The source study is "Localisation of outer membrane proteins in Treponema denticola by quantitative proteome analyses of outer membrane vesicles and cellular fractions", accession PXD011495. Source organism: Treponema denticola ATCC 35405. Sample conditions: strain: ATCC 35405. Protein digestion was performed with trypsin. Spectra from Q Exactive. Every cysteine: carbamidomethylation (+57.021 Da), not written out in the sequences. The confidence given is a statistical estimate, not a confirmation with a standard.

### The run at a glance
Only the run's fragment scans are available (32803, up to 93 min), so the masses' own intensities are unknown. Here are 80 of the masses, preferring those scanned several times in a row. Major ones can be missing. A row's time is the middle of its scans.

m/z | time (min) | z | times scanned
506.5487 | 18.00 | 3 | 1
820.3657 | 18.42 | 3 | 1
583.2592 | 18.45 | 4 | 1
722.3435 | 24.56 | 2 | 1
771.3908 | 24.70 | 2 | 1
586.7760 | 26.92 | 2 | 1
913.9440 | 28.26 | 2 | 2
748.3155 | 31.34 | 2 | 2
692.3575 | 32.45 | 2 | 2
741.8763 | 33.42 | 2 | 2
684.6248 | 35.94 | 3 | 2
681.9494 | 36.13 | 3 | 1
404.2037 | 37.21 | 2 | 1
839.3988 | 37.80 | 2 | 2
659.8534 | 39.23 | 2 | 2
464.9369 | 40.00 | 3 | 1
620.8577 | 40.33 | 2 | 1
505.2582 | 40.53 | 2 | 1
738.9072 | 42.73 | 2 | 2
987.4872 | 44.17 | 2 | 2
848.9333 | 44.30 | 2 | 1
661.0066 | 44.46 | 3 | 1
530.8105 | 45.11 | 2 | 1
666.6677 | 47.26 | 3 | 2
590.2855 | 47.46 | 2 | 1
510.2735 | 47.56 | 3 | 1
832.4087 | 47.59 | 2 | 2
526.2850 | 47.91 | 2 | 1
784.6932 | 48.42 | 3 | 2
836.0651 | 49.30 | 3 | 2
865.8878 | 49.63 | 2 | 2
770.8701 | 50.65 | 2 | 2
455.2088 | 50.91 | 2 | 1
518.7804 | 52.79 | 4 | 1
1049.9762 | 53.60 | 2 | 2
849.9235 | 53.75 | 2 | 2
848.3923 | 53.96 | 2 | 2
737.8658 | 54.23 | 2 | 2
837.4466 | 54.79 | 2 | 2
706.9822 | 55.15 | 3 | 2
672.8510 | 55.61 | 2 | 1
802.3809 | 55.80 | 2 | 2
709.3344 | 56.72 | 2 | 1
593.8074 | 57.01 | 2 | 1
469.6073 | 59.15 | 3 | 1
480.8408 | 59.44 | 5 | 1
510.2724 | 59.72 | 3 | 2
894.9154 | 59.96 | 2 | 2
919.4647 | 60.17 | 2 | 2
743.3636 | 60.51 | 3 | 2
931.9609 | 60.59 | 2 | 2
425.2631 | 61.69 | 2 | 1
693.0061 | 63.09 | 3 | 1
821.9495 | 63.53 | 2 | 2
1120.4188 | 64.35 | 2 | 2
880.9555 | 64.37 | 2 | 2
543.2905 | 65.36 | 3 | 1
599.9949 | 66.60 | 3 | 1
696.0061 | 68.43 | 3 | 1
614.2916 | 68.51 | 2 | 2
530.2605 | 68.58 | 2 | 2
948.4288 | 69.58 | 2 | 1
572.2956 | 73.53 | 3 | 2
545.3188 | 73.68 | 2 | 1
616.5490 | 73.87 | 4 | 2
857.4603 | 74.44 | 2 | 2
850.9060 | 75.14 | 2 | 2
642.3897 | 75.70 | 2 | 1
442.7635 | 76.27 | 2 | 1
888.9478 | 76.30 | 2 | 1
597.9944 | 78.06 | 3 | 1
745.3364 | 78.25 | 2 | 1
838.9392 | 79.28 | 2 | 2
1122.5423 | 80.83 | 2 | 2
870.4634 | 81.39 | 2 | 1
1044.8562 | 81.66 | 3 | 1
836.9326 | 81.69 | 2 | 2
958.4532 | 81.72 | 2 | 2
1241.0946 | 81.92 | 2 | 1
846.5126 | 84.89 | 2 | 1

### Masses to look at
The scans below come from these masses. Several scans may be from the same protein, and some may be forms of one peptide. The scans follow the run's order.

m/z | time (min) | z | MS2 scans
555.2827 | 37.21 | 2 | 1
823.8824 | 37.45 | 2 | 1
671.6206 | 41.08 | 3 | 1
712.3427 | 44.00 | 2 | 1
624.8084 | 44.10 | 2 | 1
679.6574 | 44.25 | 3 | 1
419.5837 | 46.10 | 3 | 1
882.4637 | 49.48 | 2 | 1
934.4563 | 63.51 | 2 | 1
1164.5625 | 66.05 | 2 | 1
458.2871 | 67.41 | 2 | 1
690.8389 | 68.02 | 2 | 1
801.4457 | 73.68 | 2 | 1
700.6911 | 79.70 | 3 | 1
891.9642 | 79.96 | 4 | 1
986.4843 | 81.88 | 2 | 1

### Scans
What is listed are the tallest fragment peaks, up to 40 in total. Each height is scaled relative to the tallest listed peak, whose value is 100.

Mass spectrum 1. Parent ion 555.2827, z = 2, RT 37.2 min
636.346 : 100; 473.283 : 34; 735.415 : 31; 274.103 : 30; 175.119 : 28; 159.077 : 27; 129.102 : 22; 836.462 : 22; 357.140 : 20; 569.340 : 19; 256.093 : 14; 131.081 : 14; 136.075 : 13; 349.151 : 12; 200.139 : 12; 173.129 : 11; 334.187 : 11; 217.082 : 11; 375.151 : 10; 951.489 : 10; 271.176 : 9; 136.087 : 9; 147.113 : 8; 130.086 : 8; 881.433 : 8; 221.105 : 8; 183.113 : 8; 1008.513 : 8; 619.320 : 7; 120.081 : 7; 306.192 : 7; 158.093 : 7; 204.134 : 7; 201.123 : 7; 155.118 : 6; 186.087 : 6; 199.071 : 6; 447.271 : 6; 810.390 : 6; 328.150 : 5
Peak annotations: y1+ at 175.119; y4+ at 473.283; y5+ at 636.346; y6+ at 735.415; y7+ at 836.462; y8+ at 951.489; y9+ at 1008.513; b2+ at 159.077; b3+ at 274.103; b4+ at 375.151; y1-NH3+ at 158.093; y2-NH3+ at 271.176; y5-NH3+ at 619.320; b3-H2O+ at 256.093; b4-H2O+ at 357.140; a2+ at 131.081; int TV-CO at 173.129; int TV-H2O at 183.113; int GQ at 186.087; int DT-H2O at 199.071; int TV at 201.123; int DT at 217.082; int YGQ at 349.151; Y immonium at 136.075
Call: TGDTVYGQIR (0.99)

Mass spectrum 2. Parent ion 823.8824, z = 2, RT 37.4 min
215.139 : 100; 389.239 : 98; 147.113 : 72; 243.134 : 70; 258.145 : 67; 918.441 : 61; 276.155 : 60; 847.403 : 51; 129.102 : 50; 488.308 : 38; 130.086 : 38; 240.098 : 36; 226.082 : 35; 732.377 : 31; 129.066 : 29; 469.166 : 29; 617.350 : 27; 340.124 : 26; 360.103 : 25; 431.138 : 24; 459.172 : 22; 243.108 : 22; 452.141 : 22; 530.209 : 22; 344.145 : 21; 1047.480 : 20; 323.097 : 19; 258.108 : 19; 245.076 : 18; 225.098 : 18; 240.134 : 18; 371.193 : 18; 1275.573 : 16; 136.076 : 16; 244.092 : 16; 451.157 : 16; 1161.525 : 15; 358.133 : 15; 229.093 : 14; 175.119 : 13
Peak annotations: y1+ at 147.113; y2+ at 276.155; y3+ at 389.239; y4+ at 488.308; y5+ at 617.350; y6+ at 732.377; y7+ at 847.403; y8+ at 918.441; y9+ at 1047.480; y10+ at 1161.525; y11+ at 1275.573; b2+ at 243.134; b3+ at 371.193; y1-H2O+ at 129.102; y1-NH3+ at 130.086; y2-H2O+ at 258.145; a2+ at 215.139; int NE-H2O at 226.082; int NN at 229.093; int EQ-H2O at 240.098; int QN at 243.108; int NE at 244.092; int DE at 245.076; int EQ at 258.108; int NNE-H2O at 340.124; int DEV at 344.145; int NNE at 358.133; int DDE at 360.103; int EADD at 431.138; int DDEV at 459.172
Call: IEQNNEADDEVLEK as its M+1 isotope (0.99)

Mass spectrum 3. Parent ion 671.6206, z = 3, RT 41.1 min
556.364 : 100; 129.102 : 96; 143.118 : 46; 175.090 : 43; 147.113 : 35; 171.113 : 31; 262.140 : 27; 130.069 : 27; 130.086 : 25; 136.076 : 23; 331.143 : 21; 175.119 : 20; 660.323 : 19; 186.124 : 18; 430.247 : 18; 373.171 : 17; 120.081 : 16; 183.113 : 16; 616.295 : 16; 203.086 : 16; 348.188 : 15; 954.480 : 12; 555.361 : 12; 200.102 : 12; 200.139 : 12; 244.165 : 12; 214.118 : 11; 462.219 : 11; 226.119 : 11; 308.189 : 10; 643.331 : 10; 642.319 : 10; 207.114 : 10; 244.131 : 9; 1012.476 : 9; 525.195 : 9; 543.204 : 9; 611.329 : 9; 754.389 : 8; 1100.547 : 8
Peak annotations: nothing assigned
Call: unknown

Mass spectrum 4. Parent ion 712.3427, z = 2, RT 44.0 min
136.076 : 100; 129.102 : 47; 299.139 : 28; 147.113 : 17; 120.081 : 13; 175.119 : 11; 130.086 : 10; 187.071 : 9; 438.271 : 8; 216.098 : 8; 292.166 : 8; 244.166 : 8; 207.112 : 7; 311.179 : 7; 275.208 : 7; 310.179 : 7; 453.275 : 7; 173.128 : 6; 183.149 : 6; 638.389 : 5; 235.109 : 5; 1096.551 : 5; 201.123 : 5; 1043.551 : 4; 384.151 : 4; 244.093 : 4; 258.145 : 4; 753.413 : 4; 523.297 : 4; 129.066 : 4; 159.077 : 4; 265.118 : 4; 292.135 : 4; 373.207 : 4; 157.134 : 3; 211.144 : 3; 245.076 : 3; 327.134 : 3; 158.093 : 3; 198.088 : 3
Peak annotations: y1+ at 147.113; y2+ at 275.208; y3+ at 438.271; y5+ at 638.389; y6+ at 753.413; y9+ at 1096.551; b2+ at 327.134; y1-H2O+ at 129.102; y1-NH3+ at 130.086; a2+ at 299.139; int SI-CO at 173.128; int SI at 201.123; int ED at 245.076; int YK at 292.166; Y immonium at 136.076
Call: YYEDVDSIYKK as its M+1 isotope (0.99)

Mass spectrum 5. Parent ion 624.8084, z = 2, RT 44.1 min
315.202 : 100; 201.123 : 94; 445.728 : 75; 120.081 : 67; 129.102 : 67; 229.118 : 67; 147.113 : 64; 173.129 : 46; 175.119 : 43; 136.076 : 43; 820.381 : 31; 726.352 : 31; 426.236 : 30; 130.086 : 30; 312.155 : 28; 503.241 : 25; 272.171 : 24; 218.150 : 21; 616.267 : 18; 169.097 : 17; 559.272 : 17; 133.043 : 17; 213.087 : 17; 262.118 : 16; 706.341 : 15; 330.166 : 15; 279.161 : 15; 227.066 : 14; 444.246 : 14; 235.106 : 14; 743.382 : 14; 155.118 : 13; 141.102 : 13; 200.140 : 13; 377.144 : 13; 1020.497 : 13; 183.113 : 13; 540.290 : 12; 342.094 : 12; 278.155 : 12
Peak annotations: y1+ at 147.113; y2+ at 218.150; y3+ at 315.202; y4+ at 444.246; y5+ at 559.272; y6+ at 706.341; y7+ at 820.381; y9+ at 1020.497; b2+ at 229.118; b3+ at 330.166; y1-H2O+ at 129.102; y1-NH3+ at 130.086; y2-H2O+ at 200.140; y4-H2O+ at 426.236; b3-H2O+ at 312.155; a2+ at 201.123; int PA-CO at 141.102; int PA at 169.097; int NF at 262.118; int NFD at 377.144; F immonium at 120.081
Call: VETVNFDEPAK (0.99)

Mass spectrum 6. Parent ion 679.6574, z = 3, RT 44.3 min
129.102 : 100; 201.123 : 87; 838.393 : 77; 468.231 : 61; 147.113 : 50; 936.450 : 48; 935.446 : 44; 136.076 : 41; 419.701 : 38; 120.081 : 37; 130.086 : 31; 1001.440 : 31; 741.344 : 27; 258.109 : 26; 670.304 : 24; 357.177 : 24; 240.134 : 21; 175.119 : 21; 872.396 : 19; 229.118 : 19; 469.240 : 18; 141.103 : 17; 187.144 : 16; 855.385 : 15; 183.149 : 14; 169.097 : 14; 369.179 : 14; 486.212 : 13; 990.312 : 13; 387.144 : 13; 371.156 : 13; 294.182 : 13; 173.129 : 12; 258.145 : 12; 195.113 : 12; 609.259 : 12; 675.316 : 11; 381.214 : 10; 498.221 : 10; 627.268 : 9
Peak annotations: y1+ at 147.113; y2+ at 294.182; y3+ at 381.214; y6+ at 670.304; y7+ at 741.344; y8+ at 838.393; y8++ at 419.701; y9+ at 935.446; y9++ at 468.231; b2+ at 229.118; b3+ at 357.177; b7+ at 872.396; b8+ at 1001.440; y1-H2O+ at 129.102; y1-NH3+ at 130.086; a2+ at 201.123; int PA-CO at 141.103; int PA at 169.097; int PP at 195.113; int EK-H2O at 240.134; int QE at 258.109; int EK at 258.145; int PASD at 371.156; F immonium at 120.081; y9+ M+1 at 936.450
Call: DIQEEKEEVPPASDSSFK as its M+2 isotope (0.99)

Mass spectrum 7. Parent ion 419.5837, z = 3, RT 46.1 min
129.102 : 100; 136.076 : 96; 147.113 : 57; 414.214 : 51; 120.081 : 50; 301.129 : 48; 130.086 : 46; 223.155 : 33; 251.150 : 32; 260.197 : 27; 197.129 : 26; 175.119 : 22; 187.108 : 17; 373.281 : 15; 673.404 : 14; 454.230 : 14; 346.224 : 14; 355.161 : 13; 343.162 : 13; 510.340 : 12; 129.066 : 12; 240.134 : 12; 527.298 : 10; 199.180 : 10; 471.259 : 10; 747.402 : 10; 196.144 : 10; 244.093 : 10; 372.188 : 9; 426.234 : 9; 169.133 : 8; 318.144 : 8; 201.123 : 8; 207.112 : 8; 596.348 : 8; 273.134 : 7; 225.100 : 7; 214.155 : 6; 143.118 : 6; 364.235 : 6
Peak annotations: y1+ at 147.113; y2+ at 260.197; y3+ at 373.281; y4+ at 510.340; y5+ at 673.404; b3+ at 372.188; b4+ at 471.259; b6+ at 747.402; y1-H2O+ at 129.102; y1-NH3+ at 130.086; b2-NH3+ at 240.134; b2-H2O++ at 120.081; b3-NH3+ at 355.161; b4-NH3+ at 454.230; int HI-CO at 223.155; int QD at 244.093; int HI at 251.150; int YH-CO at 273.134; int YH at 301.129; int QDV at 343.162; int HIL at 364.235; int IYH at 414.214; int IYHI at 527.298; Y immonium at 136.076
Call: KQDVIYHILK (0.99)

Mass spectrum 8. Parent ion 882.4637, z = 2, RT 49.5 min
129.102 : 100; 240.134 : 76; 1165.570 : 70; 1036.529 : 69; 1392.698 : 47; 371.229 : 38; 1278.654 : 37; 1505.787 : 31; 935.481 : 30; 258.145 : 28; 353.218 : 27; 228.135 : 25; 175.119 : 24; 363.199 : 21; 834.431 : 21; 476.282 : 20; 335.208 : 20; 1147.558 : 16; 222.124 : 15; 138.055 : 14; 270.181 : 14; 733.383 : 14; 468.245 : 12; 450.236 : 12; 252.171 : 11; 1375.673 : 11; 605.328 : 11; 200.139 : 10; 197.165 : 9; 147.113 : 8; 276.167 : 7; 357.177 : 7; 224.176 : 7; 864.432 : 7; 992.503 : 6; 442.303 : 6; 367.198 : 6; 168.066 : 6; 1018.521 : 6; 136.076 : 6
Peak annotations: y1+ at 175.119; y2+ at 276.167; y3+ at 363.199; y4+ at 476.282; y5+ at 605.328; y6+ at 733.383; y7+ at 834.431; y8+ at 935.481; y8++ at 468.245; y9+ at 1036.529; y10+ at 1165.570; y11+ at 1278.654; y12+ at 1392.698; y13+ at 1505.787; b2+ at 258.145; b3+ at 371.229; y9-H2O+ at 1018.521; y10-H2O+ at 1147.558; y12-NH3+ at 1375.673; b2-H2O+ at 240.134; b3-H2O+ at 353.218; int LN-CO at 200.139; int LN at 228.135; int NLE at 357.177
Call: EKLNLETTTQEISTR as its M+1 isotope (0.99)

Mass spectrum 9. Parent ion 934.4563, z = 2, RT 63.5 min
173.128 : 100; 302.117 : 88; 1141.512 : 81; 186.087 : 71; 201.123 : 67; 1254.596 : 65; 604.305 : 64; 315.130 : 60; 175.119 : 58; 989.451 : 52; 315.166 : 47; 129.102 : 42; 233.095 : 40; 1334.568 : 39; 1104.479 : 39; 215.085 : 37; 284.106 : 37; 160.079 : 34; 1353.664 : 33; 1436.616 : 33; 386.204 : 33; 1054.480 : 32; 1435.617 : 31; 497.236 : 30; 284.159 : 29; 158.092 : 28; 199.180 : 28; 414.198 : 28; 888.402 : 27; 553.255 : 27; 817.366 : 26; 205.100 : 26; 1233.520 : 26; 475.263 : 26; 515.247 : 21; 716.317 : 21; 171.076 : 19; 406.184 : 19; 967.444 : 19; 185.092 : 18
Peak annotations: y1+ at 175.119; y4+ at 475.263; y5+ at 604.305; y8+ at 967.444; y9+ at 1054.480; y10+ at 1141.512; y11+ at 1254.596; y12+ at 1353.664; b2+ at 201.123; b3+ at 315.166; b4+ at 386.204; b5+ at 515.247; y1-NH3+ at 158.092; b5-H2O+ at 497.236; a2+ at 173.128; int NA at 186.087; int NAE at 315.130; int VNAE at 414.198
Call: TVNAEVISSTFDEQATR (0.99)
Probable second peptide in the scan: MTSLTTEDTATYFCAR (2+), giving b2+ at 233.095; y3+ at 406.184; y4+ at 553.255; y5+ at 716.317; y6+ at 817.366; y7+ at 888.402; y8+ at 989.451; y9+ at 1104.479; y10+ at 1233.520; y11+ at 1334.568; y12+ at 1435.617

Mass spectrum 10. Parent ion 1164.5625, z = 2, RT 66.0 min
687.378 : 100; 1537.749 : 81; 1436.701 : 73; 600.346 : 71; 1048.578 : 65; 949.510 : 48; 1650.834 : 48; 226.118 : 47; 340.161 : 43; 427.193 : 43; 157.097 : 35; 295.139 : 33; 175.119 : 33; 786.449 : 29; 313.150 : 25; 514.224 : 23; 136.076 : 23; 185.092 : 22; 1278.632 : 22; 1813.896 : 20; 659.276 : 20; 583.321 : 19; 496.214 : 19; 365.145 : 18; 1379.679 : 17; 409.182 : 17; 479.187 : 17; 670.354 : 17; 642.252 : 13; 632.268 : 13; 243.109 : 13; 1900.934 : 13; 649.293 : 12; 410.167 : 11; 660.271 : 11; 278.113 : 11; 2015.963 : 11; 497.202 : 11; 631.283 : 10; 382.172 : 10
Peak annotations: y1+ at 175.119; y5+ at 600.346; y6+ at 687.378; y7+ at 786.449; y8+ at 949.510; y9+ at 1048.578; y11+ at 1278.632; y12+ at 1379.679; y13+ at 1436.701; y14+ at 1537.749; y15+ at 1650.834; y16+ at 1813.896; y17+ at 1900.934; b2+ at 185.092; b3+ at 313.150; b4+ at 427.193; b5+ at 514.224; y5-NH3+ at 583.321; y6-NH3+ at 670.354; b3-H2O+ at 295.139; b4-H2O+ at 409.182; b4-NH3+ at 410.167; b5-H2O+ at 496.214; b5-NH3+ at 497.202; b6-H2O+ at 659.276; a2+ at 157.097; int PQ at 226.118; int QN at 243.109; int PQN at 340.161; int NSY at 365.145; Y immonium at 136.076
Call: SPQNSYLTGTDDVYVSPSQIR as its M+1 isotope (0.99)

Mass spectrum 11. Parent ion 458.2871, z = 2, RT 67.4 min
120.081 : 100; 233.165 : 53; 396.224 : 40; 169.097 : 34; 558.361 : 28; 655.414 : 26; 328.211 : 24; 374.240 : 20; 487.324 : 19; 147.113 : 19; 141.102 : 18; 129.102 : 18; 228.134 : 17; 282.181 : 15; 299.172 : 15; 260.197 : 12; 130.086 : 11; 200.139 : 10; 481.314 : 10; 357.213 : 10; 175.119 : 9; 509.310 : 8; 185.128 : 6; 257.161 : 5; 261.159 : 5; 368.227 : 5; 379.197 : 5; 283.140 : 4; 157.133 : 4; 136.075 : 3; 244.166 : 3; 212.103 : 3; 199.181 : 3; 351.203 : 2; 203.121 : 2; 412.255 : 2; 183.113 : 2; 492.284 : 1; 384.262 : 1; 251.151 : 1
Peak annotations: y1+ at 147.113; y2+ at 260.197; y3+ at 374.240; y4+ at 487.324; y4++ at 244.166; y5+ at 558.361; y6+ at 655.414; y6++ at 328.211; b2+ at 261.159; y1-H2O+ at 129.102; y1-NH3+ at 130.086; y3-NH3+ at 357.213; a2+ at 233.165; int PA-CO at 141.102; int AI-CO at 157.133; int PA at 169.097; int AI at 185.128; int IN-CO at 200.139; int IN at 228.134; int PAI at 282.181; int AIN at 299.172; int PAIN at 396.224; int AINI at 412.255; int PAINI at 509.310; F immonium at 120.081
Call: LFPAINIK (0.95)

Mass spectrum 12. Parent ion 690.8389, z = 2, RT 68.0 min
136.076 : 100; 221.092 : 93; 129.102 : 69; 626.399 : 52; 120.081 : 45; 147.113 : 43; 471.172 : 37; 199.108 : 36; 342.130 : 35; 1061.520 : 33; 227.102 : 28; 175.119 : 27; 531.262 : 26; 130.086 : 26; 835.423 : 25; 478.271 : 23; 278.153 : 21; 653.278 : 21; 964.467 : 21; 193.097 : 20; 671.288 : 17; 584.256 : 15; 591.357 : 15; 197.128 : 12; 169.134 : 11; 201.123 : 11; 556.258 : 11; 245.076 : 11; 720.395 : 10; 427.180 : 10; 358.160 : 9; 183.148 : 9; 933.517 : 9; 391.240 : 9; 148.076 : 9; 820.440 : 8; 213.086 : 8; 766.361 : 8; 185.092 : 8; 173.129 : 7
Peak annotations: y1+ at 147.113; y2+ at 278.153; y3+ at 391.240; y4+ at 478.271; y5+ at 591.357; y6+ at 720.395; y7+ at 835.423; y8+ at 964.467; y9+ at 1061.520; y9++ at 531.262; b2+ at 221.092; y1-H2O+ at 129.102; y1-NH3+ at 130.086; a2+ at 193.097; int VP-CO at 169.134; int LS-CO at 173.129; int VP at 197.128; int PE-CO at 199.108; int LS at 201.123; int PE at 227.102; int ED at 245.076; int PED at 342.130; int DEL at 358.160; int PEDE at 471.172; int PEDEL at 584.256; int PEDELS at 671.288; Y immonium at 136.076
Call: YGVPEDELSLMK (0.99)

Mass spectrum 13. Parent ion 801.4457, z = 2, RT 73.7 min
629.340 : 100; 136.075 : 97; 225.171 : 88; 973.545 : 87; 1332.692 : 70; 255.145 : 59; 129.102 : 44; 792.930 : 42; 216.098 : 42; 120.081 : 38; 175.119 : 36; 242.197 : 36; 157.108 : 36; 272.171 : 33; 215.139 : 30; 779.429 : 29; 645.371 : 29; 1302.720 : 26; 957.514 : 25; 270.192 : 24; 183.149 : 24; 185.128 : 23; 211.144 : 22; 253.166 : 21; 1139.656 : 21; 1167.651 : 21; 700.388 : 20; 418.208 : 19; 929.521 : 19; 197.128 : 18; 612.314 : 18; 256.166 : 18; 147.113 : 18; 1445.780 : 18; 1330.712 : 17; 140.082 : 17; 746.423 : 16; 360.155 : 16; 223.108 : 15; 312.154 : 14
Peak annotations: y1+ at 175.119; y2+ at 272.171; y5+ at 645.371; y6+ at 746.423; y8+ at 973.545; y11+ at 1332.692; y12+ at 1445.780; b2+ at 270.192; b5+ at 629.340; b8+ at 957.514; b10+ at 1167.651; b11+ at 1330.712; y1-H2O+ at 157.108; y2-NH3+ at 255.145; y3-NH3+ at 418.208; b2-NH3+ at 253.166; b5-NH3+ at 612.314; a2+ at 242.197; a8+ at 929.521; a10+ at 1139.656; a11+ at 1302.720; prec-NH3++ at 792.930; int IP-CO at 183.149; int LT-H2O at 197.128; int IP at 211.144; int LT at 215.139; int PFD at 360.155; F immonium at 120.081; Y immonium at 136.075
Call: RIPFDNLTPLYPR (0.99)

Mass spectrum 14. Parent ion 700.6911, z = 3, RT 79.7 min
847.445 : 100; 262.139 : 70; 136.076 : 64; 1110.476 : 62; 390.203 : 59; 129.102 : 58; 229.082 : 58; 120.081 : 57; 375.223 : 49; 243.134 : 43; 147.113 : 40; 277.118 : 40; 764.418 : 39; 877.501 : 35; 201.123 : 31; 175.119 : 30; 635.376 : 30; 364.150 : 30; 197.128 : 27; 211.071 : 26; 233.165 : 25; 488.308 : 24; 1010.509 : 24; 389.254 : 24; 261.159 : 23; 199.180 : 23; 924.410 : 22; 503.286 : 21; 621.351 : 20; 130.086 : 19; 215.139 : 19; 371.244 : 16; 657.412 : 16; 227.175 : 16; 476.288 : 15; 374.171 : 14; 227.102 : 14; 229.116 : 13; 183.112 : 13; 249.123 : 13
Peak annotations: y1+ at 147.113; y2+ at 262.139; y3+ at 375.223; y4+ at 488.308; y5+ at 635.376; y6+ at 764.418; y7+ at 877.501; b3+ at 389.254; b4+ at 476.288; b8+ at 924.410; b10+ at 1110.476; y1-H2O+ at 129.102; y1-NH3+ at 130.086; b3-H2O+ at 371.244; int IEF at 390.203; int IIEF at 503.286; F immonium at 120.081
Call: KFISSMDDADIIEFLIDK (0.99)

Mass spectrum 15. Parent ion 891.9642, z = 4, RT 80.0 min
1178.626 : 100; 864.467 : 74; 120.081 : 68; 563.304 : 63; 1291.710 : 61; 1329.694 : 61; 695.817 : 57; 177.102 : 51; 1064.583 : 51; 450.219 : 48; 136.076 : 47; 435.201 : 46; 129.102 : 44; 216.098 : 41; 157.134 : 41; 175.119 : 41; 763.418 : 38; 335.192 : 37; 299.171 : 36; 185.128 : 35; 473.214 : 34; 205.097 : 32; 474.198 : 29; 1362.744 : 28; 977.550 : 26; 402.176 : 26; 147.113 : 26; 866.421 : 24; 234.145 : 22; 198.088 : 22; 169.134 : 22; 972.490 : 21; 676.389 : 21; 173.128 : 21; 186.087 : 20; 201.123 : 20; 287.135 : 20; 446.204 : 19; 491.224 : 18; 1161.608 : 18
Peak annotations: y1+ at 175.119; y3+ at 435.201; y11++ at 695.817; y14++ at 866.421; y16++ at 972.490; y22++ at 1329.694; b2+ at 185.128; b3+ at 299.171; y2-NH3+ at 287.135; a2+ at 157.134; Y immonium at 136.076
Call: IANAITANHPEVYLIVLLIDERPEEVTDMER as its M+1 isotope (0.60); alternatively IANAITAN[Deamidated]HPEVYLIVLLIDERPEEVTDMER (0.25)

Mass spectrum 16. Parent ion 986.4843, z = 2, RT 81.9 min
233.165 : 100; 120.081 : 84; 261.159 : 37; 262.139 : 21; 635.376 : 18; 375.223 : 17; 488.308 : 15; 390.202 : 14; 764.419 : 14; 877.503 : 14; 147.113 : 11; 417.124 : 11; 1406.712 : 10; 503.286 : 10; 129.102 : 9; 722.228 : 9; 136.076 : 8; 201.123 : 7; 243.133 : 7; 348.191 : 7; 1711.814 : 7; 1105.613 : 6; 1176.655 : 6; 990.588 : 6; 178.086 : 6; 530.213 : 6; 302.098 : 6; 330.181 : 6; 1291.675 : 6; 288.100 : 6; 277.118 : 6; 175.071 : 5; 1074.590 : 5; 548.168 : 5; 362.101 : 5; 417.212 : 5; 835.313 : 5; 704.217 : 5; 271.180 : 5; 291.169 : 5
Compared with scan 14, the neutral mass is about 128.10 Da lighter. Shared peaks include scan 14's y1+, y2+, y3+, y4+, y5+, y6+ and y7+. Shifted by that mass: scan 14's b3+ to 261.159 (b2+ here), b4+ to 348.191 (b3+ here).
Peak annotations: y1+ at 147.113; y2+ at 262.139; y3+ at 375.223; y4+ at 488.308; y5+ at 635.376; y6+ at 764.419; y7+ at 877.503; y8+ at 990.588; y9+ at 1105.613; y10+ at 1176.655; y11+ at 1291.675; y12+ at 1406.712; y15+ at 1711.814; b2+ at 261.159; b3+ at 348.191; y1-H2O+ at 129.102; b3-H2O+ at 330.181; b4-H2O+ at 417.212; a2+ at 233.165; int SS at 175.071; int IS at 201.123; int IE at 243.133; int EF at 277.118; int DDA at 302.098; int MDD at 362.101; int IEF at 390.202; int DDAD at 417.124; int IIEF at 503.286; F immonium at 120.081
Call: FISSMDDADIIEFLIDK (0.99)

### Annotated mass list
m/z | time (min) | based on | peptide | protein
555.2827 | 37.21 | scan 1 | TGDTVYGQIR | rho
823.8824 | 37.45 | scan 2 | IEQNNEADDEVLEK as its M+1 isotope | rho
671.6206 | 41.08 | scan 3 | unknown | -
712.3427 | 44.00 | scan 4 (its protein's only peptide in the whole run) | YYEDVDSIYKK as its M+1 isotope | Histidine kinase-related ATPase, putative (Q73RQ3) (rests on one peptide)
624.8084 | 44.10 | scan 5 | VETVNFDEPAK | rho
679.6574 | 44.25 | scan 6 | DIQEEKEEVPPASDSSFK as its M+2 isotope | rho
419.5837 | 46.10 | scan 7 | KQDVIYHILK | rho
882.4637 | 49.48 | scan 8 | EKLNLETTTQEISTR as its M+1 isotope | rho
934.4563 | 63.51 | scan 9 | TVNAEVISSTFDEQATR | rho
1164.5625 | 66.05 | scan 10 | SPQNSYLTGTDDVYVSPSQIR as its M+1 isotope | rho
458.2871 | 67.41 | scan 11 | LFPAINIK | rho
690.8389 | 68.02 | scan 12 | YGVPEDELSLMK | rho
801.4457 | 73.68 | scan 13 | RIPFDNLTPLYPR | rho
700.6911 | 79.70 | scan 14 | KFISSMDDADIIEFLIDK | rho
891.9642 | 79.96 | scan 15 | IANAITANHPEVYLIVLLIDERPEEVTDMER as its M+1 isotope (uncertain) | rho
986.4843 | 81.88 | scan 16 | FISSMDDADIIEFLIDK | rho

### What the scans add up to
- Scans 1, 2, 5, 6, 7, 8, 9, 10, 11, 12, 13, 14, 15 and 16: 14 peptides of Transcription termination factor Rho (rho, Q73MK5). These scans cover residues 57-70, 108-125, 146-167, 194-214, 220-229, 243-253, 257-284, 315-362, 478-485 and 509-526 of its 548 residues.